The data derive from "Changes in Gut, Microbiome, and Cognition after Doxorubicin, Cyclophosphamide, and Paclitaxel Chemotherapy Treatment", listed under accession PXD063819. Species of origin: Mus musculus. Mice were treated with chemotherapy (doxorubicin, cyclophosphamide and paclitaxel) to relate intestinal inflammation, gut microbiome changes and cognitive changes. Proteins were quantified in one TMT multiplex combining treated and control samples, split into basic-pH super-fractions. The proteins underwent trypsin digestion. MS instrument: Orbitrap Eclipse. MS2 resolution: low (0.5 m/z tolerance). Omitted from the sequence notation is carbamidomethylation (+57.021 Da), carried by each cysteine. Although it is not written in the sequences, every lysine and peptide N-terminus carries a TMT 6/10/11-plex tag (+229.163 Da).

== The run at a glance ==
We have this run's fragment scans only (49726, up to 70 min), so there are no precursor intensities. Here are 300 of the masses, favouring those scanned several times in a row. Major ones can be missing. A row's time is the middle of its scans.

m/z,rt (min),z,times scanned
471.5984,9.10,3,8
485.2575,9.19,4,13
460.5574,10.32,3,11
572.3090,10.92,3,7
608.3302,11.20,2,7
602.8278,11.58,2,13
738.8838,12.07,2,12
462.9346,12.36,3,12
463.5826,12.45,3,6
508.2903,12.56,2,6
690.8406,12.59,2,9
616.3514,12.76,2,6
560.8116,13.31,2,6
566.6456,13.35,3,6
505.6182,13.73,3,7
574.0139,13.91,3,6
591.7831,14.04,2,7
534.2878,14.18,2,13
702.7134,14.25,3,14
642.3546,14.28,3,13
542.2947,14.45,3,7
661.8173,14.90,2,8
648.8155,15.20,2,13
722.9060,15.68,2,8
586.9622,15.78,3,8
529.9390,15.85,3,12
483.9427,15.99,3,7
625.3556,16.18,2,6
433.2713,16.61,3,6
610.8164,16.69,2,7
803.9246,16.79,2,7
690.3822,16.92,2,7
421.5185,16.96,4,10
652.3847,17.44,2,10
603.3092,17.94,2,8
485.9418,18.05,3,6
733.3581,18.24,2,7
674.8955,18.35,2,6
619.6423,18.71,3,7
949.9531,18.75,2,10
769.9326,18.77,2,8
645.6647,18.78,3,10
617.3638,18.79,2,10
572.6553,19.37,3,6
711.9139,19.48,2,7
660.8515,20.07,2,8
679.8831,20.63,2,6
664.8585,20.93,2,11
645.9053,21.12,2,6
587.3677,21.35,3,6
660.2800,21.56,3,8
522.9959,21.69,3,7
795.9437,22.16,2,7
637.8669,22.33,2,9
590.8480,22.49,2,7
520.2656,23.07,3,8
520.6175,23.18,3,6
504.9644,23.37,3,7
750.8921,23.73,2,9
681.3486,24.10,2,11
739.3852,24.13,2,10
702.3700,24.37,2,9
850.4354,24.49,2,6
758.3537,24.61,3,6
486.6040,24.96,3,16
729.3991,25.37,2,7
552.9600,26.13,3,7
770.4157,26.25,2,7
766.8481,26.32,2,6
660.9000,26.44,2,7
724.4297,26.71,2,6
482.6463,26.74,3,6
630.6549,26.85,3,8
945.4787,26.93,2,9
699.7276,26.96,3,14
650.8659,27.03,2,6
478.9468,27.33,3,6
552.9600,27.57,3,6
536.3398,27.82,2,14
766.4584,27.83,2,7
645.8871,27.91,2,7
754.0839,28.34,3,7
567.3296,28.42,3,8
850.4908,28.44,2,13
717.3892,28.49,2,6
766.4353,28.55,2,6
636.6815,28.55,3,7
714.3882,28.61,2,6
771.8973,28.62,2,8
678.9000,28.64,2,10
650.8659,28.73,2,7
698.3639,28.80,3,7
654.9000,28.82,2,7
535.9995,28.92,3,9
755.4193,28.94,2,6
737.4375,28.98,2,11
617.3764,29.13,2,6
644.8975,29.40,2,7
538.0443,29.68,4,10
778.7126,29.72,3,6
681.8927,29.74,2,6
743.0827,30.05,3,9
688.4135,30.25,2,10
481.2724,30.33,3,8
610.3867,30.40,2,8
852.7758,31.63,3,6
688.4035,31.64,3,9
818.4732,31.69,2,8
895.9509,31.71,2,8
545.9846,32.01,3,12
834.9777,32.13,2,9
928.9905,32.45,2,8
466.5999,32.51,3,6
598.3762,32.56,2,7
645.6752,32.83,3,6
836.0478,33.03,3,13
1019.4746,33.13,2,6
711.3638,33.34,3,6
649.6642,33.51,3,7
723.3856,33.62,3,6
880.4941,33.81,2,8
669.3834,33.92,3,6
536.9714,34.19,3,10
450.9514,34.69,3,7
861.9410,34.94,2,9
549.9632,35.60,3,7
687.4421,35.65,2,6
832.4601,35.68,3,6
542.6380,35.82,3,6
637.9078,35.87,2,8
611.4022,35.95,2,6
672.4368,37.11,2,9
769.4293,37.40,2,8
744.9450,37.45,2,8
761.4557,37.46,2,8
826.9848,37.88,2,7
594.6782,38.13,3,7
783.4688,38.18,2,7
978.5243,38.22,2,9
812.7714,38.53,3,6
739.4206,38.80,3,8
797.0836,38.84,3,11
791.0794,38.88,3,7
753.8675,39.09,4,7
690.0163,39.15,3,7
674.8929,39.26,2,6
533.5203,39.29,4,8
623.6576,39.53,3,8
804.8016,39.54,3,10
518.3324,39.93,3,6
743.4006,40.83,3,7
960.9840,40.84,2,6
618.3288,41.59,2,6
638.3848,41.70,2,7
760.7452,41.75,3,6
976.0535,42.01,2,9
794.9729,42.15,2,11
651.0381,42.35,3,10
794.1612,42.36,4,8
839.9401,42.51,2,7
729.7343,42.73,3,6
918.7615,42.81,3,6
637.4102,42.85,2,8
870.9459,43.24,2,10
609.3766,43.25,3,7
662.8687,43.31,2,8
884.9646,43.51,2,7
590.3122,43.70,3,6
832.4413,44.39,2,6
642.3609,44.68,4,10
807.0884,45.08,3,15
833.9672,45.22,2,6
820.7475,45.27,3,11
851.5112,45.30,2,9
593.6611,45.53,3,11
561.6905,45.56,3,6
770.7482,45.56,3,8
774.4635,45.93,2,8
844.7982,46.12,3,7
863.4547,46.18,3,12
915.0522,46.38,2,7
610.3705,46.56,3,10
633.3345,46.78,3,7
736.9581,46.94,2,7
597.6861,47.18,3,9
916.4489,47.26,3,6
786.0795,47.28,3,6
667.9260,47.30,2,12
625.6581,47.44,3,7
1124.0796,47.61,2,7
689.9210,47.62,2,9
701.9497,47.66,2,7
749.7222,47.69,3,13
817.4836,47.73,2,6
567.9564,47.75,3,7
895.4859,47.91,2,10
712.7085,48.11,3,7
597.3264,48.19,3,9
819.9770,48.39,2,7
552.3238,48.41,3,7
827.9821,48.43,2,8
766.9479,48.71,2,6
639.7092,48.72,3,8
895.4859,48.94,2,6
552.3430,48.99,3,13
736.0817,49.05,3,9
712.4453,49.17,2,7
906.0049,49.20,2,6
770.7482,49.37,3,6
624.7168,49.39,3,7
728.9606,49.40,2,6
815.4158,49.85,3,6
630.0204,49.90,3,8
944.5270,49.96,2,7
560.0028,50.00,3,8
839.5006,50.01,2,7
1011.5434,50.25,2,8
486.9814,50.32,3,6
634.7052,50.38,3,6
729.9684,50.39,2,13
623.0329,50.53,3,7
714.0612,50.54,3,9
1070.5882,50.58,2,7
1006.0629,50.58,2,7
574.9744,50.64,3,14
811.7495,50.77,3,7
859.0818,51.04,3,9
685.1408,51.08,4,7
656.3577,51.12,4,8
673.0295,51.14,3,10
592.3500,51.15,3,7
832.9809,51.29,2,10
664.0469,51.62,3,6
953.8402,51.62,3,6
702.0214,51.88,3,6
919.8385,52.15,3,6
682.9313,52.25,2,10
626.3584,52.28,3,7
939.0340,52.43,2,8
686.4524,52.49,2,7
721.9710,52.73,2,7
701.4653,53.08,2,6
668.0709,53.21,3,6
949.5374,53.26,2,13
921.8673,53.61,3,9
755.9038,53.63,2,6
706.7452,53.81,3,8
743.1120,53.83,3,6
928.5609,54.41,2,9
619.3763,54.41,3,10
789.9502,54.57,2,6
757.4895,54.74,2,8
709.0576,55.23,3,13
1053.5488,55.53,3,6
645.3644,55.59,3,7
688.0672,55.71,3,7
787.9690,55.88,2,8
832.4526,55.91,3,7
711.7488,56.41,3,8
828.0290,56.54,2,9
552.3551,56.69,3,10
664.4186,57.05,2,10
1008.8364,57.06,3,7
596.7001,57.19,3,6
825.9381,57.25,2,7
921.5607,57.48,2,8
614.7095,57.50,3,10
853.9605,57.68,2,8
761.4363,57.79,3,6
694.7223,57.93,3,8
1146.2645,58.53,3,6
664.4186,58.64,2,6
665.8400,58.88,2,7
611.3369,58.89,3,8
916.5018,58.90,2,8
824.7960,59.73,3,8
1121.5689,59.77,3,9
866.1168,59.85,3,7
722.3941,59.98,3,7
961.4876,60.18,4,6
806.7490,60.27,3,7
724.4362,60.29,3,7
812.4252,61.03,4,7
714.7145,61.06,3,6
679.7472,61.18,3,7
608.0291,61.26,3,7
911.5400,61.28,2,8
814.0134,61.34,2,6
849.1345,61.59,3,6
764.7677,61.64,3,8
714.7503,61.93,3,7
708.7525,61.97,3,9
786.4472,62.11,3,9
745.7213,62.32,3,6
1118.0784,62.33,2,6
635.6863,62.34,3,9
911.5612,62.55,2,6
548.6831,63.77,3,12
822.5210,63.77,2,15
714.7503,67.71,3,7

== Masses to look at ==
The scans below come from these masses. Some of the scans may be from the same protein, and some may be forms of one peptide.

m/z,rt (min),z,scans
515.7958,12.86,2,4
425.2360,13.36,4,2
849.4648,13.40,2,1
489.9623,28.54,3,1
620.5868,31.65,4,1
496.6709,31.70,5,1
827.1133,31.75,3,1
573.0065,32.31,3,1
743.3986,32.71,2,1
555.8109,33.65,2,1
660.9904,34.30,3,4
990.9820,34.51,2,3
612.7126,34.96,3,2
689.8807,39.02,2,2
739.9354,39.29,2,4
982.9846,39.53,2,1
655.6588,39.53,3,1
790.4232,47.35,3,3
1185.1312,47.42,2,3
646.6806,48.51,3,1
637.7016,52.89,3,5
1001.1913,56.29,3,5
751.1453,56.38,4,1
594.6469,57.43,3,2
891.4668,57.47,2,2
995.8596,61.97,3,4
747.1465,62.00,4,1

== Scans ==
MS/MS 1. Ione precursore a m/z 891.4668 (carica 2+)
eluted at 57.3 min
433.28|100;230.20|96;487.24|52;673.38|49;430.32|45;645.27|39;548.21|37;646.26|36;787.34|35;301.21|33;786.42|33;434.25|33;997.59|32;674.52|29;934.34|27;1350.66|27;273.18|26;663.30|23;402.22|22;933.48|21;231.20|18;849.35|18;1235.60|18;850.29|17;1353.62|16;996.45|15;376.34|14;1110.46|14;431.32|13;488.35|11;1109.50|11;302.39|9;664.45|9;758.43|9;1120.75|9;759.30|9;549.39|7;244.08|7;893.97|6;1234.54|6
Fragment ions: y1+ 376.34 | y2+ 433.28 | y3+ 548.21 | y4+ 663.30 | y5+ 849.35 | y6+ 996.45 | y7+ 1109.50 | b1+ 301.21 | b2+ 430.32 | b3+ 487.24 | b4+ 673.38 | b5+ 786.42 | b6+ 933.48 | b8+ 1234.54 | a1+ 273.18 | a2+ 402.22 | a5+ 758.43 | y4-H2O+ or a4+ 645.27 | b2+ iso1 431.32 | y2+ iso1 434.25 | b3+ iso1 488.35 | y3+ iso1 549.39 | y4+ iso1 664.45
Peptide: AEGWLFWDDGK
Estimated confidence: confident, 99%
Protein: Sucrase-isomaltase, intestinal (Mgam, A0A571BF69)

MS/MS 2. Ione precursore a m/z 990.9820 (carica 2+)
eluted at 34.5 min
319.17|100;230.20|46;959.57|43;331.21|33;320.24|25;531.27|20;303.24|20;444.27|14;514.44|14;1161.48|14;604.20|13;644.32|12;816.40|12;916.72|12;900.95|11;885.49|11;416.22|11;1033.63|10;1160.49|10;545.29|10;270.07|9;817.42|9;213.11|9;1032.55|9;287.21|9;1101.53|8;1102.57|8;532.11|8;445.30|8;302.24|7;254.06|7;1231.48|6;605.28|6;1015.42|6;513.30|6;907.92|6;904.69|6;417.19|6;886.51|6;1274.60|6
Fragment ions: y3+ 319.17 | y5+ 531.27 | y6+ 644.32 | y8+ 885.49 | y10+ 1101.53 | b1+ 331.21 | b2+ 444.27 | b3+ 604.20 | y3-NH3+ 302.24 | y5-H2O+ 513.30 | a1+ 303.24 | a2+ or y4-H2O+ 416.22 | y5+ iso1 532.11 | b3+ iso1 605.28 | y8+ iso1 886.51
Peptide: TLCM(ox)ESEQILPDGSR
Estimated confidence: confident, 99%
Protein: Sucrase-isomaltase, intestinal (Mgam, A0A571BF69)

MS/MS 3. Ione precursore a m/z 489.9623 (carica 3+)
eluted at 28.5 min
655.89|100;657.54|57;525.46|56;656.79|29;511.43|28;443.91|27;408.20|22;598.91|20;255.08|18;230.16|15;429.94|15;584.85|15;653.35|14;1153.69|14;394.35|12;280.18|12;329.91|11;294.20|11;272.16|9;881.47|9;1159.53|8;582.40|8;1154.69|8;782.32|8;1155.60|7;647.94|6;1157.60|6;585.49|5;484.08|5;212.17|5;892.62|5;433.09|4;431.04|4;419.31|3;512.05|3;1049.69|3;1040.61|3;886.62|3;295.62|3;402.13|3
Fragment ions: y2+ 272.16 | y3+ 419.31 | y4+ 582.40 | y5+ 653.35 | y6+ 782.32 | y7+ 881.47 | b1++ 294.20 | b3++ 408.20 | b4+ 886.62 | b4++ 443.91 | b5+ 1049.69 | b5++ 525.46 | b6++ 598.91 | y2-NH3+ 255.08 | y3-NH3+ 402.13 | precursor-H2O+++ 484.08
Peptide: KVEAYFPR
Estimated confidence: confident, 99%
Protein: Sucrase-isomaltase, intestinal (Mgam, A0A571BF69)

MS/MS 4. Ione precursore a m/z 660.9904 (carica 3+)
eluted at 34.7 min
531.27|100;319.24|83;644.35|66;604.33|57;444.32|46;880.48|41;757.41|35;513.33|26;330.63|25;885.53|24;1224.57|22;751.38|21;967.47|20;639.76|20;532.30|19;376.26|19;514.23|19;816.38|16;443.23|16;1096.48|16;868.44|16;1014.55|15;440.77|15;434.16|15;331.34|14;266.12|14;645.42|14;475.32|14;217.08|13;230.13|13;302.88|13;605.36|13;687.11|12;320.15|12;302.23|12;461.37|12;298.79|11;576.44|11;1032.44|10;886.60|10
The same neutral mass as scan 2, in a different charge state and at about the same time. Recurring here: scan 2's b1+, b2+, b3+, y3+, y5+, y6+ and y8+.
Fragment ions: y3+ 319.24 | y4+ 434.16 | y5+ 531.27 | y5++ 266.12 | y6+ 644.35 | y7+ 757.41 | y8+ 885.53 | y8++ 443.23 | y9+ 1014.55 | b1+ 331.34 | b2+ 444.32 | b3+ 604.33 | b3++ 302.88 | b4+ 751.38 | b4++ 376.26 | b5+ 880.48 | b5++ 440.77 | b6+ 967.47 | b7+ 1096.48 | b8+ 1224.57 | y3-NH3+ 302.23 | y5-H2O+ 513.33 | y8-NH3+ 868.44 | a3+ 576.44 | y5+ iso1 532.30 | b3+ iso1 605.36 | y6+ iso1 645.42 | y8+ iso1 886.60
Peptide: TLCM(ox)ESEQILPDGSR
Estimated confidence: confident, 99%
Protein: Sucrase-isomaltase, intestinal (Mgam, A0A571BF69)

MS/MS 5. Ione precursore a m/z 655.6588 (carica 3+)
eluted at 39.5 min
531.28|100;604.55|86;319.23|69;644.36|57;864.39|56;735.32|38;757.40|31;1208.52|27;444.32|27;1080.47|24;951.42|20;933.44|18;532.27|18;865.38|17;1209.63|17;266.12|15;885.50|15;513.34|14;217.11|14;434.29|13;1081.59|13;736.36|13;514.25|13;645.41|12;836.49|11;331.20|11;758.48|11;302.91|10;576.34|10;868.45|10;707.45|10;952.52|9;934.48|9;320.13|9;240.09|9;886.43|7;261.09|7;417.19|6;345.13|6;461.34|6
Compared with scan 4, the neutral mass is about 15.99 Da lighter. The peaks in common include that scan's b3++, y3+, y4+, y5+, y5++, y6+, y7+ and y8+. Shifted by that mass: that scan's b4+ to 735.32, b5+ to 864.39, b6+ to 951.42, b7+ to 1080.47, b8+ to 1208.52.
Fragment ions: y3+ 319.23 | y4+ 434.29 | y5+ 531.28 | y5++ 266.12 | y6+ 644.36 | y7+ 757.40 | y8+ 885.50 | b1+ 331.20 | b2+ 444.32 | b3++ 302.91 | b4+ 735.32 | b5+ 864.39 | b6+ 951.42 | b7+ 1080.47 | b8+ 1208.52 | b8++ 604.55 | y4-NH3+ 417.19 | y5-H2O+ 513.34 | y8-NH3+ 868.45 | b6-H2O+ 933.44 | a3+ 576.34 | y5+ iso1 532.27 | y6+ iso1 645.41 | b4+ iso1 736.36 | y7+ iso1 758.48 | b5+ iso1 865.38 | y8+ iso1 886.43 | b6-H2O+ iso1 934.48 | b6+ iso1 952.52 | b7+ iso1 1081.59 | b8+ iso1 1209.63
Peptide: TLCMESEQILPDGSR
Estimated confidence: confident, 99%
Protein: Sucrase-isomaltase, intestinal (Mgam, A0A571BF69)

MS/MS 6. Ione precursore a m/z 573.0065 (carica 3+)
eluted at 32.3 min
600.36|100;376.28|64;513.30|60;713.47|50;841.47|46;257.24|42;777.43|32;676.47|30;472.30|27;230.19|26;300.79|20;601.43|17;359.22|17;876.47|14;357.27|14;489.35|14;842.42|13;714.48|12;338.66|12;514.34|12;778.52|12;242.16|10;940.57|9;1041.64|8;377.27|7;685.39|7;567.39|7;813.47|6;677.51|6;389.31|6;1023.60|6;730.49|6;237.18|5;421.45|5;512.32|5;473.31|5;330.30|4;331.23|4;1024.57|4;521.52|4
Fragment ions: y1+ 376.28 | y2+ 513.30 | y2++ 257.24 | y3+ 676.47 | y3++ 338.66 | y4+ 777.43 | y4++ 389.31 | y5+ 876.47 | b1+ 359.22 | b2+ 472.30 | b3+ 600.36 | b3++ 300.79 | b4+ 713.47 | b4++ 357.27 | b5+ 841.47 | b5++ 421.45 | b6+ 940.57 | b7+ 1041.64 | b7++ 521.52 | b7-H2O+ 1023.60 | b7-H2O++ 512.32 | a4+ 685.39 | y1+ iso1 377.27 | b2+ iso1 473.31 | y2+ iso1 514.34 | b3+ iso1 601.43 | y3+ iso1 677.51 | b4+ iso1 714.48 | y4+ iso1 778.52 | b5+ iso1 842.42
Peptide: ELQLQVTYHK
Estimated confidence: confident, 99%
Protein: Sucrase-isomaltase, intestinal (Mgam, A0A571BF69)

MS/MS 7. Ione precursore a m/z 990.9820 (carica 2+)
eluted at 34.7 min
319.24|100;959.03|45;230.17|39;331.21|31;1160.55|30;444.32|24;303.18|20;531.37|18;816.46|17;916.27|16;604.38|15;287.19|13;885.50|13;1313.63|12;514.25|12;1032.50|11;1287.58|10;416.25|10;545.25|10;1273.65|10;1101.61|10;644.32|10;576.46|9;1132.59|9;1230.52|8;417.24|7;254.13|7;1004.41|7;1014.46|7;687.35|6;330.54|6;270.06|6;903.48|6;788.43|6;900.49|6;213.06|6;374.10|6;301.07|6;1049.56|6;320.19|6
The same precursor as scan 2 and at about the same time. Shared peaks include scan 2's b1+, b2+, b3+, y3+, y5+, y6+, y8+ and y10+.
Fragment ions: y3+ 319.24 | y5+ 531.37 | y6+ 644.32 | y8+ 885.50 | y9+ 1014.46 | y10+ 1101.61 | y11+ 1230.52 | b1+ 331.21 | b2+ 444.32 | b3+ 604.38 | y3-H2O+ 301.07 | y5-NH3+ 514.25 | a1+ 303.18 | a3+ 576.46 | a2+ or y4-H2O+ 416.25
Peptide: TLCM(ox)ESEQILPDGSR
Estimated confidence: confident, 99%
Protein: Sucrase-isomaltase, intestinal (Mgam, A0A571BF69)

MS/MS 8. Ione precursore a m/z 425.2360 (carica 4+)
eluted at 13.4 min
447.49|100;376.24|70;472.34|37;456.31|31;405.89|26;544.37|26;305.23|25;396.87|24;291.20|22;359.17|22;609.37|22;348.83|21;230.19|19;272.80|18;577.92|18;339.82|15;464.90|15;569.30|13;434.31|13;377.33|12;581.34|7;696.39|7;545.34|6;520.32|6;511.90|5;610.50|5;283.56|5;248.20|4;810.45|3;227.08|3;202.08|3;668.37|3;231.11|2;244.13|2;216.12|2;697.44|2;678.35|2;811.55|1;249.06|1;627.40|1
Fragment ions: y1+ 376.24 | y3+ 544.37 | y3++ 272.80 | b1+ 359.17 | b2+ 472.34 | b3+ 609.37 | b3++ 305.23 | b4+ 696.39 | b4++ 348.83 | b5+ 810.45 | b5++ 405.89 | b6++ 456.31 | b7++ 520.32 | b8++ 577.92 | b5-H2O++ 396.87 | a3+ 581.34 | a4+ 668.37 | y1+ iso1 377.33 | b3+ iso1 610.50 | b4+ iso1 697.44 | b5+ iso1 811.55
Peptide: ELHSNTQDPAK
Estimated confidence: confident, 99%
Protein: Sucrase-isomaltase, intestinal (Mgam, A0A571BF69)

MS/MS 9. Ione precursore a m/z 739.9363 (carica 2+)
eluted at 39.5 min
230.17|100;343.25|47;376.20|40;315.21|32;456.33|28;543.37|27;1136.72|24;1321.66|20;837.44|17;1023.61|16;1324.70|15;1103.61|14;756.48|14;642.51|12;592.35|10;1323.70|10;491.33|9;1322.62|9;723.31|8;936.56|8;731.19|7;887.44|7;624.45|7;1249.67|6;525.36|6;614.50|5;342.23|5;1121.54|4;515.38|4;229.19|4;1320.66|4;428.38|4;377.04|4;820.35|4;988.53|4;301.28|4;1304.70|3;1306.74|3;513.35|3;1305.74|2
Fragment ions: y1+ 376.20 | y2+ 491.33 | y3+ 592.35 | y4+ 723.31 | y5+ 837.44 | y6+ 936.56 | y7+ 1023.61 | y8+ 1136.72 | b1+ 343.25 | b2+ 456.33 | b3+ 543.37 | b4+ 642.51 | b5+ 756.48 | b6+ 887.44 | b7+ 988.53 | b8+ 1103.61 | y5-NH3+ 820.35 | b3-H2O+ 525.36 | b4-H2O+ 624.45 | a1+ 315.21 | a2+ 428.38 | a3+ 515.38 | a4+ 614.50 | y1+ iso1 377.04
Peptide: ILSVNMTDK
Estimated confidence: confident, 99%
Protein: Sucrase-isomaltase, intestinal (Mgam, A0A571BF69)

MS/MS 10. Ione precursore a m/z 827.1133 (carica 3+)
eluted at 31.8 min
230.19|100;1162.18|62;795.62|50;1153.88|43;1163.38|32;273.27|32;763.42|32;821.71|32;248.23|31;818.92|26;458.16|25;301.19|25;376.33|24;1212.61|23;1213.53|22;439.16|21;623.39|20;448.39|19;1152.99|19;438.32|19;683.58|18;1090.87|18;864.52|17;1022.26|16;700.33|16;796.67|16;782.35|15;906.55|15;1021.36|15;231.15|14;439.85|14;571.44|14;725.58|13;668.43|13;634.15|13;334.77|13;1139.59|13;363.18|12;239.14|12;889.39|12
Fragment ions: y5+ 623.39 | y7+ 889.39 | y10+ 1212.61 | y16++ 906.55 | y18++ 1021.36 | b1+ 301.19 | b2+ 438.32 | b4+ 668.43 | b4++ 334.77 | b5++ 363.18 | b14++ 864.52 | b19++ 1152.99 | y4-H2O+ 458.16 | a1+ 273.27 | b5+ or y12-H2O++ 725.58 | y10+ iso1 1213.53
Peptide: AHTEGSTVVRPLLHEFVSDR
Estimated confidence: probable, 90%
Protein: Sucrase-isomaltase, intestinal (Mgam, A0A571BF69)

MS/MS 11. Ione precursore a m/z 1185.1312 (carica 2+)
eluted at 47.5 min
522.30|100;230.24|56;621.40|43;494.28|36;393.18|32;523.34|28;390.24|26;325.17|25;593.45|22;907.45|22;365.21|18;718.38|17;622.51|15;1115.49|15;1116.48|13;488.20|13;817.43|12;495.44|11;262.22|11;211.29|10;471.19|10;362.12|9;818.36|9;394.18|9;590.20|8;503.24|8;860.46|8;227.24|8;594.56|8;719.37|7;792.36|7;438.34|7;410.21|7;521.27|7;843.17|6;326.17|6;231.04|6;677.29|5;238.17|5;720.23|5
Fragment ions: y2+ 262.22 | y4+ 488.20 | y8+ 860.46 | y11+ 1115.49 | b1+ 393.18 | b2+ 522.30 | b3+ 621.40 | b4+ 718.38 | b5+ 817.43 | y4-NH3+ 471.19 | a1+ 365.21 | a2+ 494.28 | a3+ 593.45 | b1+ iso1 394.18 | b2+ iso1 523.34 | b3+ iso1 622.51 | y11+ iso1 1116.48
Peptide: YEVPVPLNIPSAPSSTPESR
Estimated confidence: probable, 90%
Protein: Sucrase-isomaltase, intestinal (Mgam, A0A571BF69)

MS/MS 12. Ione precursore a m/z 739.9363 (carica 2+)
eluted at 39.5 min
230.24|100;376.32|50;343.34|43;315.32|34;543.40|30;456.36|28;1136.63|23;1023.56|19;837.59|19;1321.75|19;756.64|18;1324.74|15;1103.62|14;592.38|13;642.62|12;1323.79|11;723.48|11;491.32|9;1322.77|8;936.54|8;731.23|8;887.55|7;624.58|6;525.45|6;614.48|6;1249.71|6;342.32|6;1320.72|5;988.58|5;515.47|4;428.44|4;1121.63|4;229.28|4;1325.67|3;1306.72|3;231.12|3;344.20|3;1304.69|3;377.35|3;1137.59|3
Same precursor as scan 9 and at about the same time. Shared peaks include that scan's y1+, y2+, y3+, y4+, y5+, y6+, y7+ and y8+.
Fragment ions: y1+ 376.32 | y2+ 491.32 | y3+ 592.38 | y4+ 723.48 | y5+ 837.59 | y6+ 936.54 | y7+ 1023.56 | y8+ 1136.63 | b1+ 343.34 | b2+ 456.36 | b3+ 543.40 | b4+ 642.62 | b5+ 756.64 | b6+ 887.55 | b7+ 988.58 | b8+ 1103.62 | b3-H2O+ 525.45 | b4-H2O+ 624.58 | a1+ 315.32 | a2+ 428.44 | a3+ 515.47 | a4+ 614.48 | y1+ iso1 377.35 | y8+ iso1 1137.59
Peptide: ILSVNMTDK
Estimated confidence: confident, 99%
Protein: Sucrase-isomaltase, intestinal (Mgam, A0A571BF69)

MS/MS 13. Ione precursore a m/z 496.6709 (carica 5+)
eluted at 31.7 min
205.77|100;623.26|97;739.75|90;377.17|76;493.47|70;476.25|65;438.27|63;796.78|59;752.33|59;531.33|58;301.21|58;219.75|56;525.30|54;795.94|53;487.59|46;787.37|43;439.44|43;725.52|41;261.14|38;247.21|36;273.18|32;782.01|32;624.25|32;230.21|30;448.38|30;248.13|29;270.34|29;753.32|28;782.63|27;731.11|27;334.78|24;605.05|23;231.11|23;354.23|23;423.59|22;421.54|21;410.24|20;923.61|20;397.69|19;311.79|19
Same neutral mass as scan 10, in a different charge state and at about the same time. Recurring here: that scan's b1+, b2+, b4++ and y5+.
Fragment ions: y3+ 377.17 | y4+ 476.25 | y5+ 623.26 | y6+ 752.33 | y16+++ 605.05 | b1+ 301.21 | b2+ 438.27 | b2++ 219.75 | b3++ 270.34 | b4++ 334.78 | b10+++ 423.59 | b12++ 739.75 | b13++ 795.94 | a1+ 273.18 | a2+ 410.24 | b5+ or y12-H2O++ 725.52 | y5+ iso1 624.25 | y6+ iso1 753.32
Peptide: AHTEGSTVVRPLLHEFVSDR
Estimated confidence: confident, 99%
Protein: Sucrase-isomaltase, intestinal (Mgam, A0A571BF69)

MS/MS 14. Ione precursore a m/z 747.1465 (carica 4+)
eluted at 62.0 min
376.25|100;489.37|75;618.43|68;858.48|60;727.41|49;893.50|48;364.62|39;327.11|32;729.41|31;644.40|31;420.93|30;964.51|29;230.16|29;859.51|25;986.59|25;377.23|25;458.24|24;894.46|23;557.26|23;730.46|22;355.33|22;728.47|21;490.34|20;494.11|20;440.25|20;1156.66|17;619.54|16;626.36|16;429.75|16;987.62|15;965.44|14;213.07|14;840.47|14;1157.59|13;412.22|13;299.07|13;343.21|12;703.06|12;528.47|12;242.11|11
Fragment ions: y1+ 376.25 | y2+ 489.37 | y3+ 618.43 | y5+ 893.50 | y6+ 964.51 | b1+ 343.21 | b2+ 458.24 | b3+ 557.26 | b4+ 644.40 | b6+ 858.48 | b6++ 429.75 | b7+ 986.59 | y4-NH3+ 729.41 | b2-H2O+ 440.25 | b4-H2O+ 626.36 | b5-H2O+ 727.41 | b9-H2O+ 1156.66 | b6-H2O+ or b13++ 840.47 | y1+ iso1 377.23 | y2+ iso1 490.34 | y3+ iso1 619.54 | b6+ iso1 859.51 | y5+ iso1 894.46 | y6+ iso1 965.44 | b7+ iso1 987.62
Peptide: LDVSTLQSTYMNPDNLAFQEIK
Estimated confidence: confident, 99%
Protein: Sucrase-isomaltase, intestinal (Mgam, A0A571BF69)

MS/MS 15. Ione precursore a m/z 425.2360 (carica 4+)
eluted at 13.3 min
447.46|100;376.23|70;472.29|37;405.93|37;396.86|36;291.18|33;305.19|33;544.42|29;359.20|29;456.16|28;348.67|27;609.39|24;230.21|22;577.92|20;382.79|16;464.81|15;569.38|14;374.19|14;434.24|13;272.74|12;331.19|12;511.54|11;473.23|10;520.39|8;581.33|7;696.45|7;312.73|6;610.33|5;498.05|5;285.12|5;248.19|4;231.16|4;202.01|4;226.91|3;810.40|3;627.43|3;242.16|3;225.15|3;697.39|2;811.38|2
The same precursor as scan 8 and at about the same time. The peaks in common include that scan's b5+, b5++, b6++, b7++, b8++, y1+, y3+ and y3++.
Fragment ions: y1+ 376.23 | y3+ 544.42 | y3++ 272.74 | b1+ 359.20 | b2+ 472.29 | b3+ 609.39 | b3++ 305.19 | b4+ 696.45 | b4++ 348.67 | b5+ 810.40 | b5++ 405.93 | b6++ 456.16 | b7++ 520.39 | b8++ 577.92 | b5-H2O++ 396.86 | a1+ 331.19 | a3+ 581.33 | y2+ or y10+++ 447.46 | b2+ iso1 473.23 | b3+ iso1 610.33 | b4+ iso1 697.39
Peptide: ELHSNTQDPAK
Estimated confidence: confident, 99%
Protein: Sucrase-isomaltase, intestinal (Mgam, A0A571BF69)

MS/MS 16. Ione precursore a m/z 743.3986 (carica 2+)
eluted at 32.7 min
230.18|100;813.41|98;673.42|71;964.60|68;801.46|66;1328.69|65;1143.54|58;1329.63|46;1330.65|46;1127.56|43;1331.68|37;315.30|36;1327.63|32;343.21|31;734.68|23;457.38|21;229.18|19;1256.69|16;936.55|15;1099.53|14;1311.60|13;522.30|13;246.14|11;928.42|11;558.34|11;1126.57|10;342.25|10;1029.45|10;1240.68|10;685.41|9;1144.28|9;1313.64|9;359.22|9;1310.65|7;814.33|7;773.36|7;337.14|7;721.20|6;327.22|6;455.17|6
Fragment ions: y2+ 246.14 | y3+ 359.22 | y4+ 522.30 | y5+ 685.41 | y6+ 813.41 | y7+ 928.42 | y8+ 1029.45 | y9+ 1143.54 | b1+ 343.21 | b2+ 457.38 | b3+ 558.34 | b4+ 673.42 | b5+ 801.46 | b6+ 964.60 | b7+ 1127.56 | b8+ 1240.68 | b9+ 1311.60 | y2-NH3+ 229.18 | y3-NH3+ 342.25 | y9-NH3+ 1126.57 | a1+ 315.30 | a5+ 773.36 | a6+ 936.55 | a7+ 1099.53 | precursor-H2O++ 734.68 | y6+ iso1 814.33
Peptide: INTDQYYLAR
Estimated confidence: confident, 99%
Protein: Sucrase-isomaltase, intestinal (Mgam, A0A571BF69)

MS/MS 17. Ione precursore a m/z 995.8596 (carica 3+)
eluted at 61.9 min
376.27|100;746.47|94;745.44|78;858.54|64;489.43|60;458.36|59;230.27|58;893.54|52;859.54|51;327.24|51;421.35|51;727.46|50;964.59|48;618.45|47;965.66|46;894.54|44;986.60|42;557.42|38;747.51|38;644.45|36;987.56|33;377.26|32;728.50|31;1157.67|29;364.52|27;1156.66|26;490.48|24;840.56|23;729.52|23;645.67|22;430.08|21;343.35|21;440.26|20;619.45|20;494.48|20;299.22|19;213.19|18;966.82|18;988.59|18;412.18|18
Same neutral mass as scan 14, in a different charge state and at about the same time. The peaks in common include scan 14's b6+, b6++, b7+, y1+, y2+, y3+, y5+ and y6+.
Fragment ions: y1+ 376.27 | y2+ 489.43 | y3+ 618.45 | y4+ 746.47 | y5+ 893.54 | y6+ 964.59 | b1+ 343.35 | b2+ 458.36 | b3+ 557.42 | b4+ 644.45 | b5+ 745.44 | b6+ 858.54 | b6++ 430.08 | b7+ 986.60 | b2-H2O+ 440.26 | b5-H2O+ 727.46 | b9-H2O+ 1156.66 | b9-NH3+ 1157.67 | b6-H2O+ or b13++ 840.56 | y1+ iso1 377.26 | y2+ iso1 490.48 | y3+ iso1 619.45 | b5-H2O+ iso1 728.50 | y4+ iso1 747.51 | b7+ iso1 987.56
Peptide: LDVSTLQSTYMNPDNLAFQEIK
Estimated confidence: confident, 99%
Protein: Sucrase-isomaltase, intestinal (Mgam, A0A571BF69)

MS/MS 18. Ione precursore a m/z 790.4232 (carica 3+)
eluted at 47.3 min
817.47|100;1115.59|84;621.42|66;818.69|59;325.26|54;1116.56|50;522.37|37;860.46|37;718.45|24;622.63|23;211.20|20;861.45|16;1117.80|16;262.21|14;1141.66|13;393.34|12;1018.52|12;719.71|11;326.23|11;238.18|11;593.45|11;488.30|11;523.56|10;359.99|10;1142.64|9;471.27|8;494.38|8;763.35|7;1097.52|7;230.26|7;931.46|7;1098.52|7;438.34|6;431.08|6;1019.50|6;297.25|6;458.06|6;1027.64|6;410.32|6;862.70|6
Same neutral mass as scan 11, at another charge and at about the same time. Shared peaks include that scan's b2+, b3+, b4+, b5+, y2+, y4+, y8+ and y11+.
Fragment ions: y2+ 262.21 | y4+ 488.30 | y7+ 763.35 | y8+ 860.46 | y9+ 931.46 | y10+ 1018.52 | y11+ 1115.59 | b1+ 393.34 | b2+ 522.37 | b3+ 621.42 | b4+ 718.45 | b4++ 359.99 | b5+ 817.47 | b7+ 1027.64 | b8+ 1141.66 | y4-NH3+ 471.27 | y11-H2O+ 1097.52 | a2+ 494.38 | a3+ 593.45 | b2+ iso1 523.56 | y8+ iso1 861.45 | y10+ iso1 1019.50 | y11+ iso1 1116.56 | b8+ iso1 1142.64
Peptide: YEVPVPLNIPSAPSSTPESR
Estimated confidence: confident, 99%
Protein: Sucrase-isomaltase, intestinal (Mgam, A0A571BF69)

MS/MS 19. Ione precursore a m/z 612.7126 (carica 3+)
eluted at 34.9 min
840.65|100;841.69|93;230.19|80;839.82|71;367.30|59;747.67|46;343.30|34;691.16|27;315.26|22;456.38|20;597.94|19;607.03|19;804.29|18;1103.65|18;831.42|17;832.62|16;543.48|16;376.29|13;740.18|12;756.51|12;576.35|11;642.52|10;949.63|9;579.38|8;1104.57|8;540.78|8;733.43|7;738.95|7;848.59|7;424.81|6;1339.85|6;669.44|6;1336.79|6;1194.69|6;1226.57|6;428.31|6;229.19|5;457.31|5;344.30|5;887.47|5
Against scan 9, this peptide measures about 357.26 Da heavier. Shared peaks include scan 9's b1+, b2+, b4+, b5+, b6+, b8+ and y1+. Shifted by that mass: that scan's y2+ to 848.59 (y3+ here), y3+ to 949.63 (y4+ here), y5+ to 1194.69 (y6+ here).
Fragment ions: y1+ 376.29 | y2+ 733.43 | y2++ 367.30 | y3+ 848.59 | y3++ 424.81 | y4+ 949.63 | y5++ 540.78 | y6+ 1194.69 | y6++ 597.94 | y8++ 691.16 | y9++ 747.67 | b1+ 343.30 | b2+ 456.38 | b4+ 642.52 | b5+ 756.51 | b6+ 887.47 | b8+ 1103.65 | a1+ 315.26 | a2+ 428.31 | b3+ or b8-H2O++ 543.48 | precursor-H2O+++ 607.03 | b2+ iso1 457.31 | b8+ iso1 1104.57
Peptide: ILSVNMTDKK
Estimated confidence: confident, 99%
Protein: Sucrase-isomaltase, intestinal (Mgam, A0A571BF69)

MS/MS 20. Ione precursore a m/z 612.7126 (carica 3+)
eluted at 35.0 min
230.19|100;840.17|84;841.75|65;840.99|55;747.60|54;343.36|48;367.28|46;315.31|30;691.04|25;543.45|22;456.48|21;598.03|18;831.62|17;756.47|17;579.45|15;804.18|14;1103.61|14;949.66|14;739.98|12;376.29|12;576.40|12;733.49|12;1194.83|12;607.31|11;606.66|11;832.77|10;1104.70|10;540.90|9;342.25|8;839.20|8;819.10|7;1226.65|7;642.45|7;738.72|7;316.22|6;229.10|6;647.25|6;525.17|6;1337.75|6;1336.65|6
The same precursor as scan 19 and at about the same time. The peaks in common include that scan's y2+, y2++, y4+, y5++, y6+, y6++, y8++ and y9++.
Fragment ions: y1+ 376.29 | y2+ 733.49 | y2++ 367.28 | y4+ 949.66 | y5++ 540.90 | y6+ 1194.83 | y6++ 598.03 | y7++ 647.25 | y8++ 691.04 | y9++ 747.60 | b1+ 343.36 | b2+ 456.48 | b3+ 543.45 | b4+ 642.45 | b5+ 756.47 | b8+ 1103.61 | y3-NH3+ 831.62 | a1+ 315.31 | y3-NH3+ iso1 832.77 | b8+ iso1 1104.70
Peptide: ILSVNMTDKK
Estimated confidence: confident, 99%
Protein: Sucrase-isomaltase, intestinal (Mgam, A0A571BF69)

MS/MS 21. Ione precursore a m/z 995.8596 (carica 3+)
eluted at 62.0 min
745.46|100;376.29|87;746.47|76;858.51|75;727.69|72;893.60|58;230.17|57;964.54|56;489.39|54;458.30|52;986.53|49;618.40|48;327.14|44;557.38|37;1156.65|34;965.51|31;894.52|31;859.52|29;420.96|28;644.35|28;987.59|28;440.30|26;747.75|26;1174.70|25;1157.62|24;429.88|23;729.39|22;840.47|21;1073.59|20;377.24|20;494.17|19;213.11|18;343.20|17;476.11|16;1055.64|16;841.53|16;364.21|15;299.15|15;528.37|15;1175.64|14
Same precursor as scan 17 and at about the same time. The peaks in common include that scan's b6++, b7+, y1+, y2+, y3+, y4+, y5+ and y6+.
Fragment ions: y1+ 376.29 | y2+ 489.39 | y3+ 618.40 | y4+ 746.47 | y5+ 893.60 | y6+ 964.54 | b1+ 343.20 | b2+ 458.30 | b3+ 557.38 | b4+ 644.35 | b5+ 745.46 | b6+ 858.51 | b6++ 429.88 | b7+ 986.53 | b8+ 1073.59 | b9+ 1174.70 | y4-NH3+ 729.39 | b2-H2O+ 440.30 | b9-H2O+ 1156.65 | b13++ or b6-H2O+ 840.47 | b8-H2O+ or y16-H2O++ 1055.64 | y1+ iso1 377.24 | b6+ iso1 859.52 | y5+ iso1 894.52 | y6+ iso1 965.51 | b7+ iso1 987.59 | b9+ iso1 1175.64
Peptide: LDVSTLQSTYMNPDNLAFQEIK
Estimated confidence: confident, 99%
Protein: Sucrase-isomaltase, intestinal (Mgam, A0A571BF69)

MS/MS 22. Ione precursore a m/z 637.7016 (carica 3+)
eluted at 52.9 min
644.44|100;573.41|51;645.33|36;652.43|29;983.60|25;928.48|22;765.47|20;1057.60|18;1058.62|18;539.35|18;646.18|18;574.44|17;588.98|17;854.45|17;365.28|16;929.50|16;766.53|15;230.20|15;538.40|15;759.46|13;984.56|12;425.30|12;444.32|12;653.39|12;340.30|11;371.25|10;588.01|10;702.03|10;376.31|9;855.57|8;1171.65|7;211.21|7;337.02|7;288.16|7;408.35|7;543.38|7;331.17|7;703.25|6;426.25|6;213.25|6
Fragment ions: y2+ 288.16 | y3+ 425.30 | y3++ 213.25 | y4+ 538.40 | y5+ 652.43 | y6+ 765.47 | y7+ 928.48 | y8+ 1057.60 | b1+ 331.17 | b2+ 444.32 | b3+ 573.41 | b4+ 644.44 | b5++ 371.25 | b6+ 854.45 | b7+ 983.60 | y3-NH3+ 408.35 | b3+ iso1 574.44 | b4+ iso1 645.33 | y5+ iso1 653.39 | b6+ iso1 855.57 | y7+ iso1 929.50 | b7+ iso1 984.56
Peptide: TLEAPLEYINLHIR
Estimated confidence: confident, 99%
Protein: Sucrase-isomaltase, intestinal (Mgam, A0A571BF69)

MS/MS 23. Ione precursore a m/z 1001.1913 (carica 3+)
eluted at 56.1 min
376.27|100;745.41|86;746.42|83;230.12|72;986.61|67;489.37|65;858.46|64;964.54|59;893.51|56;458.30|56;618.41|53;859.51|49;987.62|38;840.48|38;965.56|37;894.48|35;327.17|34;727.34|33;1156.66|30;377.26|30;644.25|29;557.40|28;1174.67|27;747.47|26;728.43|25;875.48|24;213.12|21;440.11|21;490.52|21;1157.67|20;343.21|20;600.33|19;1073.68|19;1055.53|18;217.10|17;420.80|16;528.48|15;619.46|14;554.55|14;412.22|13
Compared with scan 17, the neutral mass is about 16.00 Da heavier. Shared peaks include scan 17's b6+, b7+, y1+, y2+, y3+, y4+, y5+ and y6+.
Fragment ions: y1+ 376.27 | y2+ 489.37 | y3+ 618.41 | y4+ 746.42 | y5+ 893.51 | y6+ 964.54 | b1+ 343.21 | b2+ 458.30 | b3+ 557.40 | b4+ 644.25 | b5+ 745.41 | b6+ 858.46 | b7+ 986.61 | b8+ 1073.68 | b9+ 1174.67 | y3-H2O+ 600.33 | y5-H2O+ 875.48 | b6-H2O+ 840.48 | b9-H2O+ 1156.66 | y1+ iso1 377.26 | y2+ iso1 490.52 | y3+ iso1 619.46 | y4+ iso1 747.47 | y5+ iso1 894.48 | y6+ iso1 965.56 | b7+ iso1 987.62 | b9-H2O+ iso1 1157.67
Peptide: LDVSTLQSTYM(ox)NPDNLAFQEIK
Estimated confidence: confident, 99%
Protein: Sucrase-isomaltase, intestinal (Mgam, A0A571BF69)

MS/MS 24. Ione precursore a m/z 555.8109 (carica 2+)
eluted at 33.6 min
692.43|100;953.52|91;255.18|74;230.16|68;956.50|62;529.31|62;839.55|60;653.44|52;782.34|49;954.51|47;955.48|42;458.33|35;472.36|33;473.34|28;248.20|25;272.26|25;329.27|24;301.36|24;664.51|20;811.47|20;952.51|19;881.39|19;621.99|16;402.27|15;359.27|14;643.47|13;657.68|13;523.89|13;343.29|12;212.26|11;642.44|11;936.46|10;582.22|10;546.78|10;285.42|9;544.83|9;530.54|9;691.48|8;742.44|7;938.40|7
Compared with scan 3, the neutral mass is about 357.26 Da lighter. Shared peaks include scan 3's y2+, y4+, y5+ and y6+. Moved by the same mass: scan 3's b4+ to 529.31 (b3+ here), b5+ to 692.43 (b4+ here).
Fragment ions: y2+ 272.26 | y4+ 582.22 | y5+ 653.44 | y6+ 782.34 | b1+ 329.27 | b2+ 458.33 | b3+ 529.31 | b4+ 692.43 | b5+ 839.55 | b6+ 936.46 | y2-NH3+ 255.18 | y3-NH3+ 402.27 | a1+ 301.36 | a5+ 811.47 | precursor-H2O++ 546.78
Peptide: VEAYFPR
Estimated confidence: confident, 99%
Protein: Sucrase-isomaltase, intestinal (Mgam, A0A571BF69)

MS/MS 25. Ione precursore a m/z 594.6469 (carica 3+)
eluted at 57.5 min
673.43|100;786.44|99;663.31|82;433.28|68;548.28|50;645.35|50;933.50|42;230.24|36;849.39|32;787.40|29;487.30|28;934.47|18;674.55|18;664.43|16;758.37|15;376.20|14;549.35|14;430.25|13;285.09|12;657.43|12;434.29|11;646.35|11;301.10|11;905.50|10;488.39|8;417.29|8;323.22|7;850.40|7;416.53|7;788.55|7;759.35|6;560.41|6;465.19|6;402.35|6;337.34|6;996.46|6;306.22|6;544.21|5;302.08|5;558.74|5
The same neutral mass as scan 1, at another charge and at about the same time. Recurring here: scan 1's b5+, b6+, y1+, y2+, y3+, y4+, y5+ and y6+.
Fragment ions: y1+ 376.20 | y2+ 433.28 | y3+ 548.28 | y4+ 663.31 | y5+ 849.39 | y6+ 996.46 | b1+ 301.10 | b2+ 430.25 | b3+ 487.30 | b4+ 673.43 | b5+ 786.44 | b6+ 933.50 | b7++ 560.41 | a2+ 402.35 | a6+ 905.50 | y4-H2O+ or a4+ 645.35 | y2+ iso1 434.29 | b3+ iso1 488.39 | y3+ iso1 549.35 | y4+ iso1 664.43 | b4+ iso1 674.55 | b5+ iso1 787.40 | y5+ iso1 850.40 | b6+ iso1 934.47
Peptide: AEGWLFWDDGK
Estimated confidence: confident, 99%
Protein: Sucrase-isomaltase, intestinal (Mgam, A0A571BF69)

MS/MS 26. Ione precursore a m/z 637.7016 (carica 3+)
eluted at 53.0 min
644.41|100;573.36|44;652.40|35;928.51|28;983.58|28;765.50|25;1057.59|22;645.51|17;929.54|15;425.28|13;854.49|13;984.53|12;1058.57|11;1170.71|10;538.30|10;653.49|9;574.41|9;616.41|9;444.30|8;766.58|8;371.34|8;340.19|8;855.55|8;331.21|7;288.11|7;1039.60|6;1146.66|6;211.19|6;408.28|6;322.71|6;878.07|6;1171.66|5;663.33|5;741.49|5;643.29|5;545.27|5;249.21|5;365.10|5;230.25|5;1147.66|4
The same precursor as scan 22 and at about the same time. The peaks in common include scan 22's b7+, y2+, y3+, y4+, y5+, y6+, y7+ and y8+.
Fragment ions: y2+ 288.11 | y3+ 425.28 | y4+ 538.30 | y5+ 652.40 | y6+ 765.50 | y7+ 928.51 | y8+ 1057.59 | y9+ 1170.71 | b1+ 331.21 | b2+ 444.30 | b3+ 573.36 | b4+ 644.41 | b4++ 322.71 | b5+ 741.49 | b6+ 854.49 | b7+ 983.58 | b8+ 1146.66 | y3-NH3+ 408.28 | y8-H2O+ 1039.60 | a3+ 545.27 | a4+ 616.41 | b3+ iso1 574.41 | b4+ iso1 645.51 | y5+ iso1 653.49 | y6+ iso1 766.58 | b6+ iso1 855.55 | y7+ iso1 929.54 | b7+ iso1 984.53 | y8+ iso1 1058.57 | b8+ iso1 1147.66 | y9+ iso1 1171.66
Peptide: TLEAPLEYINLHIR
Estimated confidence: confident, 99%
Protein: Sucrase-isomaltase, intestinal (Mgam, A0A571BF69)

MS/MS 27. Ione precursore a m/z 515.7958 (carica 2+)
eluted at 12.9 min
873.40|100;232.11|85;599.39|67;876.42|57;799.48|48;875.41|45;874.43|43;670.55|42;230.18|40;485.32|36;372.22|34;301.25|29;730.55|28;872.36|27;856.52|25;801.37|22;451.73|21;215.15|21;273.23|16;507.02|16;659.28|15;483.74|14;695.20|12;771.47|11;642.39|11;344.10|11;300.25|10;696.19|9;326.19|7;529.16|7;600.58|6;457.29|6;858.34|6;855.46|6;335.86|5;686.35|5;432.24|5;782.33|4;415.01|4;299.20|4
Fragment ions: y2+ 232.11 | y4+ 432.24 | y6+ 659.28 | y7+ 730.55 | b1+ 301.25 | b2+ 372.22 | b3+ 485.32 | b4+ 599.39 | b5+ 670.55 | b6+ 799.48 | b7+ 856.52 | y2-NH3+ 215.15 | b6-NH3+ 782.33 | a1+ 273.23 | a3+ 457.29 | a6+ 771.47 | y3-NH3+ or a2+ 344.10 | y6-NH3+ or a5+ 642.39 | precursor-H2O++ 507.02 | b4+ iso1 600.58
Peptide: AALNAEGR
Estimated confidence: confident, 99%
Protein: Sucrase-isomaltase, intestinal (Mgam, A0A571BF69)

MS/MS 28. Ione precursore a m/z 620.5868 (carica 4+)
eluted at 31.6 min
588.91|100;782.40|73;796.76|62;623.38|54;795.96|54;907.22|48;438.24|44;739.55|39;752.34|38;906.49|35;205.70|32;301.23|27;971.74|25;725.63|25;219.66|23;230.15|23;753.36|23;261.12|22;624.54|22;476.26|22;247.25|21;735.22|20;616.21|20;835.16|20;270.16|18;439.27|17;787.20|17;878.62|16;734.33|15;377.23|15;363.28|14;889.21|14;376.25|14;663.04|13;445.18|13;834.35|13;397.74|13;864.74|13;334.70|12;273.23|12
Same neutral mass as scan 13, at another charge and at about the same time. Recurring here: that scan's b3++, b4++, b12++, b13++, y3+, y4+, y5+ and y6+.
Fragment ions: y3+ 377.23 | y4+ 476.26 | y5+ 623.38 | y6+ 752.34 | y7++ 445.18 | y14++ 834.35 | y16++ 906.49 | b1+ 301.23 | b2+ 438.24 | b2++ 219.66 | b3++ 270.16 | b4++ 334.70 | b5++ 363.28 | b12++ 739.55 | b13++ 795.96 | b14++ 864.74 | b13-H2O++ 787.20 | a1+ 273.23 | y6-H2O+ or y12++ 734.33 | precursor-H2O++++ 616.21 | b2+ iso1 439.27 | y5+ iso1 624.54 | y6+ iso1 753.36
Peptide: AHTEGSTVVRPLLHEFVSDR
Estimated confidence: confident, 99%
Protein: Sucrase-isomaltase, intestinal (Mgam, A0A571BF69)

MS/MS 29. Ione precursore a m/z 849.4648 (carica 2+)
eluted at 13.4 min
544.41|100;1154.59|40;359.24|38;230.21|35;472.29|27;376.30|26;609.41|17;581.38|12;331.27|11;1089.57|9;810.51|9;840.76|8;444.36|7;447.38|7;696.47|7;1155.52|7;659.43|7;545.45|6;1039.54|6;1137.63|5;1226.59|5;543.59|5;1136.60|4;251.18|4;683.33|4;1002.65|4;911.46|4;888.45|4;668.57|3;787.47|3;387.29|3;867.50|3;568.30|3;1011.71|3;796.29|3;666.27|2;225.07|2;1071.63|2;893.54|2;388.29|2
Same neutral mass as scan 8, in a different charge state and at about the same time. Shared peaks include that scan's b1+, b2+, b3+, b4+, b5+, y1+ and y3+.
Fragment ions: y1+ 376.30 | y2+ 447.38 | y3+ 544.41 | y4+ 659.43 | y5+ 787.47 | y6+ 888.45 | y7+ 1002.65 | y8+ 1089.57 | y9+ 1226.59 | b1+ 359.24 | b2+ 472.29 | b3+ 609.41 | b4+ 696.47 | b5+ 810.51 | b6+ 911.46 | b7+ 1039.54 | b8+ 1154.59 | y8-H2O+ 1071.63 | b6-H2O+ 893.54 | b8-H2O+ 1136.60 | b8-NH3+ 1137.63 | a1+ 331.27 | a2+ 444.36 | a3+ 581.38 | precursor-H2O++ 840.76 | b8+ iso1 1155.52
Peptide: ELHSNTQDPAK
Estimated confidence: confident, 99%
Protein: Sucrase-isomaltase, intestinal (Mgam, A0A571BF69)

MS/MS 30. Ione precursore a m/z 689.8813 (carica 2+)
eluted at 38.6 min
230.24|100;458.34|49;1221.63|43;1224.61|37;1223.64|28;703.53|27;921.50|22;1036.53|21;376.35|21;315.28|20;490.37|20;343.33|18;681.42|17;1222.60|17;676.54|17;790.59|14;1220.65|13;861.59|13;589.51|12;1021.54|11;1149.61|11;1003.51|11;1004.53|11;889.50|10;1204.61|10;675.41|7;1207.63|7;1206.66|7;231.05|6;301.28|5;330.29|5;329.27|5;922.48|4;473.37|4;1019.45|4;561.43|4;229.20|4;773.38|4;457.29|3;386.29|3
Fragment ions: y1+ 376.35 | y2+ 490.37 | y3+ 676.54 | y4+ 790.59 | y5+ 921.50 | y6+ 1036.53 | b1+ 343.33 | b2+ 458.34 | b3+ 589.51 | b4+ 703.53 | b5+ 889.50 | b6+ 1003.51 | y2-NH3+ 473.37 | y4-NH3+ 773.38 | y6-NH3+ 1019.45 | a1+ 315.28 | a3+ 561.43 | a4+ 675.41 | y5+ iso1 922.48
Peptide: IDMNWNK
Estimated confidence: confident, 99%
Protein: Sucrase-isomaltase, intestinal (Mgam, A0A571BF69)

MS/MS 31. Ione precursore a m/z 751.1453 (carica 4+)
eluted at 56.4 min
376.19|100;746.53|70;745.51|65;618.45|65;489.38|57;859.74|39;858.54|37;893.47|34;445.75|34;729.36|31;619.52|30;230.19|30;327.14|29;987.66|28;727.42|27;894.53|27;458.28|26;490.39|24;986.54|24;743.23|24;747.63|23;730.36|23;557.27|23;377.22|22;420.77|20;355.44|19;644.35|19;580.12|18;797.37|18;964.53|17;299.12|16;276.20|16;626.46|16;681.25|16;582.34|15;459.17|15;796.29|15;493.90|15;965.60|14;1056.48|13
Same neutral mass as scan 23, at another charge and at about the same time. The peaks in common include scan 23's b6+, b7+, y1+, y2+, y3+, y4+, y5+ and y6+.
Fragment ions: y1+ 376.19 | y2+ 489.38 | y3+ 618.45 | y4+ 746.53 | y5+ 893.47 | y6+ 964.53 | b2+ 458.28 | b3+ 557.27 | b4+ 644.35 | b5+ 745.51 | b6+ 858.54 | b7+ 986.54 | b7++ 493.90 | b11++ 743.23 | b4-H2O+ 626.46 | b5-H2O+ 727.42 | y1+ iso1 377.22 | y2+ iso1 490.39 | y3+ iso1 619.52 | y4+ iso1 747.63 | y6+ iso1 965.60
Peptide: LDVSTLQSTYM(ox)NPDNLAFQEIK
Estimated confidence: confident, 99%
Protein: Sucrase-isomaltase, intestinal (Mgam, A0A571BF69)

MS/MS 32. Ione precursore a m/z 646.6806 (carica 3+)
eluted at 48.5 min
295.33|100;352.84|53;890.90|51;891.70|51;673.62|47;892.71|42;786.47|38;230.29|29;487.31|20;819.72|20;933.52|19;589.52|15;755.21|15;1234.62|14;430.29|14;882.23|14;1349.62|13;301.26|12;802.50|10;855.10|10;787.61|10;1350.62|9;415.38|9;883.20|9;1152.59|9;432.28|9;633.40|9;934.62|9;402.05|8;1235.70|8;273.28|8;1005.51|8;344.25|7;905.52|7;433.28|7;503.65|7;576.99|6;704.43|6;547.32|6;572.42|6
Compared with scan 1, this peptide measures about 156.10 Da heavier. Shared peaks include scan 1's b1+, b2+, b3+, b5+, b6+ and b8+. Moved by the same mass: that scan's y2+ to 589.52 (y3+ here), y3+ to 704.43 (y4+ here), y5+ to 1005.51 (y6+ here), y6+ to 1152.59 (y7+ here).
Fragment ions: y3+ 589.52 | y3++ 295.33 | y4+ 704.43 | y4++ 352.84 | y6+ 1005.51 | y7+ 1152.59 | y7++ 576.99 | y8++ 633.40 | y10++ 755.21 | y11++ 819.72 | b1+ 301.26 | b2+ 430.29 | b3+ 487.31 | b5+ 786.47 | b6+ 933.52 | b8+ 1234.62 | b9+ 1349.62 | y3-NH3+ 572.42 | y5-NH3+ 802.50 | a1+ 273.28 | a6+ 905.52 | b5+ iso1 787.61 | b6+ iso1 934.62 | b8+ iso1 1235.70 | b9+ iso1 1350.62
Peptide: AEGWLFWDDGKR
Estimated confidence: confident, 99%
Protein: Sucrase-isomaltase, intestinal (Mgam, A0A571BF69)

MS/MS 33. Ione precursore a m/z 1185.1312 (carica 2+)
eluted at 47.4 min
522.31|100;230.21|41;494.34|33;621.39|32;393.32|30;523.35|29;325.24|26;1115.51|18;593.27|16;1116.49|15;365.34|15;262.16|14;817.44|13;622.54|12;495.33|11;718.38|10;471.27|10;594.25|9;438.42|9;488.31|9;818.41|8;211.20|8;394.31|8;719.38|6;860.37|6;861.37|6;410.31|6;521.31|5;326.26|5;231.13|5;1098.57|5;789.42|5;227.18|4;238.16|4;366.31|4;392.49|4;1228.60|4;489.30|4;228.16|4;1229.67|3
The same precursor as scan 11 and at about the same time. Recurring here: scan 11's b2+, b3+, b4+, b5+, y2+, y4+, y8+ and y11+.
Fragment ions: y2+ 262.16 | y4+ 488.31 | y8+ 860.37 | y11+ 1115.51 | y12+ 1228.60 | b1+ 393.32 | b2+ 522.31 | b3+ 621.39 | b4+ 718.38 | b5+ 817.44 | y4-NH3+ 471.27 | y11-NH3+ 1098.57 | a1+ 365.34 | a2+ 494.34 | a3+ 593.27 | a5+ 789.42 | b1+ iso1 394.31 | y4+ iso1 489.30 | b2+ iso1 523.35 | b3+ iso1 622.54 | b4+ iso1 719.38 | b5+ iso1 818.41 | y11+ iso1 1116.49 | y12+ iso1 1229.67
Peptide: YEVPVPLNIPSAPSSTPESR
Estimated confidence: confident, 99%
Protein: Sucrase-isomaltase, intestinal (Mgam, A0A571BF69)

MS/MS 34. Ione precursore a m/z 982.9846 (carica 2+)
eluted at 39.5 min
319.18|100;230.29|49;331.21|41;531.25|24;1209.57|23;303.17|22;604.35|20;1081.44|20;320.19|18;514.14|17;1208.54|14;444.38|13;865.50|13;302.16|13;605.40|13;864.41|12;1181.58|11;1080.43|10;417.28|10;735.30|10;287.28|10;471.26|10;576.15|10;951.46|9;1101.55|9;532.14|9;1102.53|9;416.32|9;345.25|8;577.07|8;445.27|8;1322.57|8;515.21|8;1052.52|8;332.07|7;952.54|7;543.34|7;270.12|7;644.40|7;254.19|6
Same neutral mass as scan 5, at another charge and at about the same time. The peaks in common include scan 5's b4+, b5+, b6+, b7+, b8+, y3+, y5+ and y6+.
Fragment ions: y3+ 319.18 | y5+ 531.25 | y6+ 644.40 | y10+ 1101.55 | b1+ 331.21 | b2+ 444.38 | b3+ 604.35 | b4+ 735.30 | b5+ 864.41 | b6+ 951.46 | b7+ 1080.43 | b8+ 1208.54 | y3-NH3+ 302.16 | y5-NH3+ 514.14 | a1+ 303.17 | a2+ 416.32 | a7+ 1052.52 | y5-NH3+ iso1 515.21 | y5+ iso1 532.14
Peptide: TLCMESEQILPDGSR
Estimated confidence: confident, 99%
Protein: Sucrase-isomaltase, intestinal (Mgam, A0A571BF69)

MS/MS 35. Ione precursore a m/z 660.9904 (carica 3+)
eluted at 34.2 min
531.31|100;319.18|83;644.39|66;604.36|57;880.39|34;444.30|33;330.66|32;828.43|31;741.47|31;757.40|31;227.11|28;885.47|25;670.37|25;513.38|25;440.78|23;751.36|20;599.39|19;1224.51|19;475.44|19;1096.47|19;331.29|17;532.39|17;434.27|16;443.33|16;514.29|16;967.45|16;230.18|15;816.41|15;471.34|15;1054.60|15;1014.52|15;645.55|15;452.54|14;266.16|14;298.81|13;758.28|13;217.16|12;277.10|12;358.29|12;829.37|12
Same precursor as scan 4. Recurring here: that scan's y4+, y5+, y5++, y6+, y7+, y8+, y8++ and y9+.
Fragment ions: y3+ 319.18 | y4+ 434.27 | y5+ 531.31 | y5++ 266.16 | y6+ 644.39 | y7+ 757.40 | y8+ 885.47 | y8++ 443.33 | y9+ 1014.52 | b1+ 331.29 | b2+ 444.30 | b3+ 604.36 | b4+ 751.36 | b5+ 880.39 | b5++ 440.78 | b6+ 967.45 | b7+ 1096.47 | b8+ 1224.51 | y5+ iso1 532.39 | y6+ iso1 645.55 | y7+ iso1 758.28
Peptide: TLCM(ox)ESEQILPDGSR
Estimated confidence: confident, 99%
Protein: Sucrase-isomaltase, intestinal (Mgam, A0A571BF69)

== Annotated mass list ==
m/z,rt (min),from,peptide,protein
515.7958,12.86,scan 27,AALNAEGR,Mgam
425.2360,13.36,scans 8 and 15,ELHSNTQDPAK,Mgam
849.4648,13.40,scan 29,ELHSNTQDPAK,Mgam
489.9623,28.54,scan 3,KVEAYFPR,Mgam
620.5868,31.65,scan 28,AHTEGSTVVRPLLHEFVSDR,Mgam
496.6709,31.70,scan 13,AHTEGSTVVRPLLHEFVSDR,Mgam
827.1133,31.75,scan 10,AHTEGSTVVRPLLHEFVSDR,Mgam
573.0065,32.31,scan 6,ELQLQVTYHK,Mgam
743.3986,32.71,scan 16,INTDQYYLAR,Mgam
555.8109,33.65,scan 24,VEAYFPR,Mgam
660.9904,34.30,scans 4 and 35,TLCM(ox)ESEQILPDGSR,Mgam
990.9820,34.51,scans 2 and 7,TLCM(ox)ESEQILPDGSR,Mgam
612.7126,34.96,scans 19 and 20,ILSVNMTDKK,Mgam
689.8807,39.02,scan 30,IDMNWNK,Mgam
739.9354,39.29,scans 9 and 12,ILSVNMTDK,Mgam
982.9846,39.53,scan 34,TLCMESEQILPDGSR,Mgam
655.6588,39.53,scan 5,TLCMESEQILPDGSR,Mgam
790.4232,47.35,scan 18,YEVPVPLNIPSAPSSTPESR,Mgam
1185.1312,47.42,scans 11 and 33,YEVPVPLNIPSAPSSTPESR,Mgam
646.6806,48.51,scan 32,AEGWLFWDDGKR,Mgam
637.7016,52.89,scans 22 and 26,TLEAPLEYINLHIR,Mgam
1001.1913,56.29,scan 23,LDVSTLQSTYM(ox)NPDNLAFQEIK,Mgam
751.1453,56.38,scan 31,LDVSTLQSTYM(ox)NPDNLAFQEIK,Mgam
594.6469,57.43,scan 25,AEGWLFWDDGK,Mgam
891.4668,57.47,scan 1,AEGWLFWDDGK,Mgam
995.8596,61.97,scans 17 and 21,LDVSTLQSTYMNPDNLAFQEIK,Mgam
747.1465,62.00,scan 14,LDVSTLQSTYMNPDNLAFQEIK,Mgam

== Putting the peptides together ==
- Scans 1, 2, 3, 4, 5, 6, 7, 8, 9, 10, 11, 12, 13, 14, 15, 16, 17, 18, 19, 20, 21, 22, 23, 24, 25, 26, 27, 28, 29, 30, 31, 32, 33, 34 and 35: 16 peptides of Sucrase-isomaltase, intestinal (Mgam, A0A571BF69). These scans cover residues 2645-2666, 2800-2809, 2825-2844, 2907-2913, 3163-3173, 3224-3238, 3389-3408, 3435-3442, 3462-3475, 3501-3530 and 3593-3602 of its 3616 residues.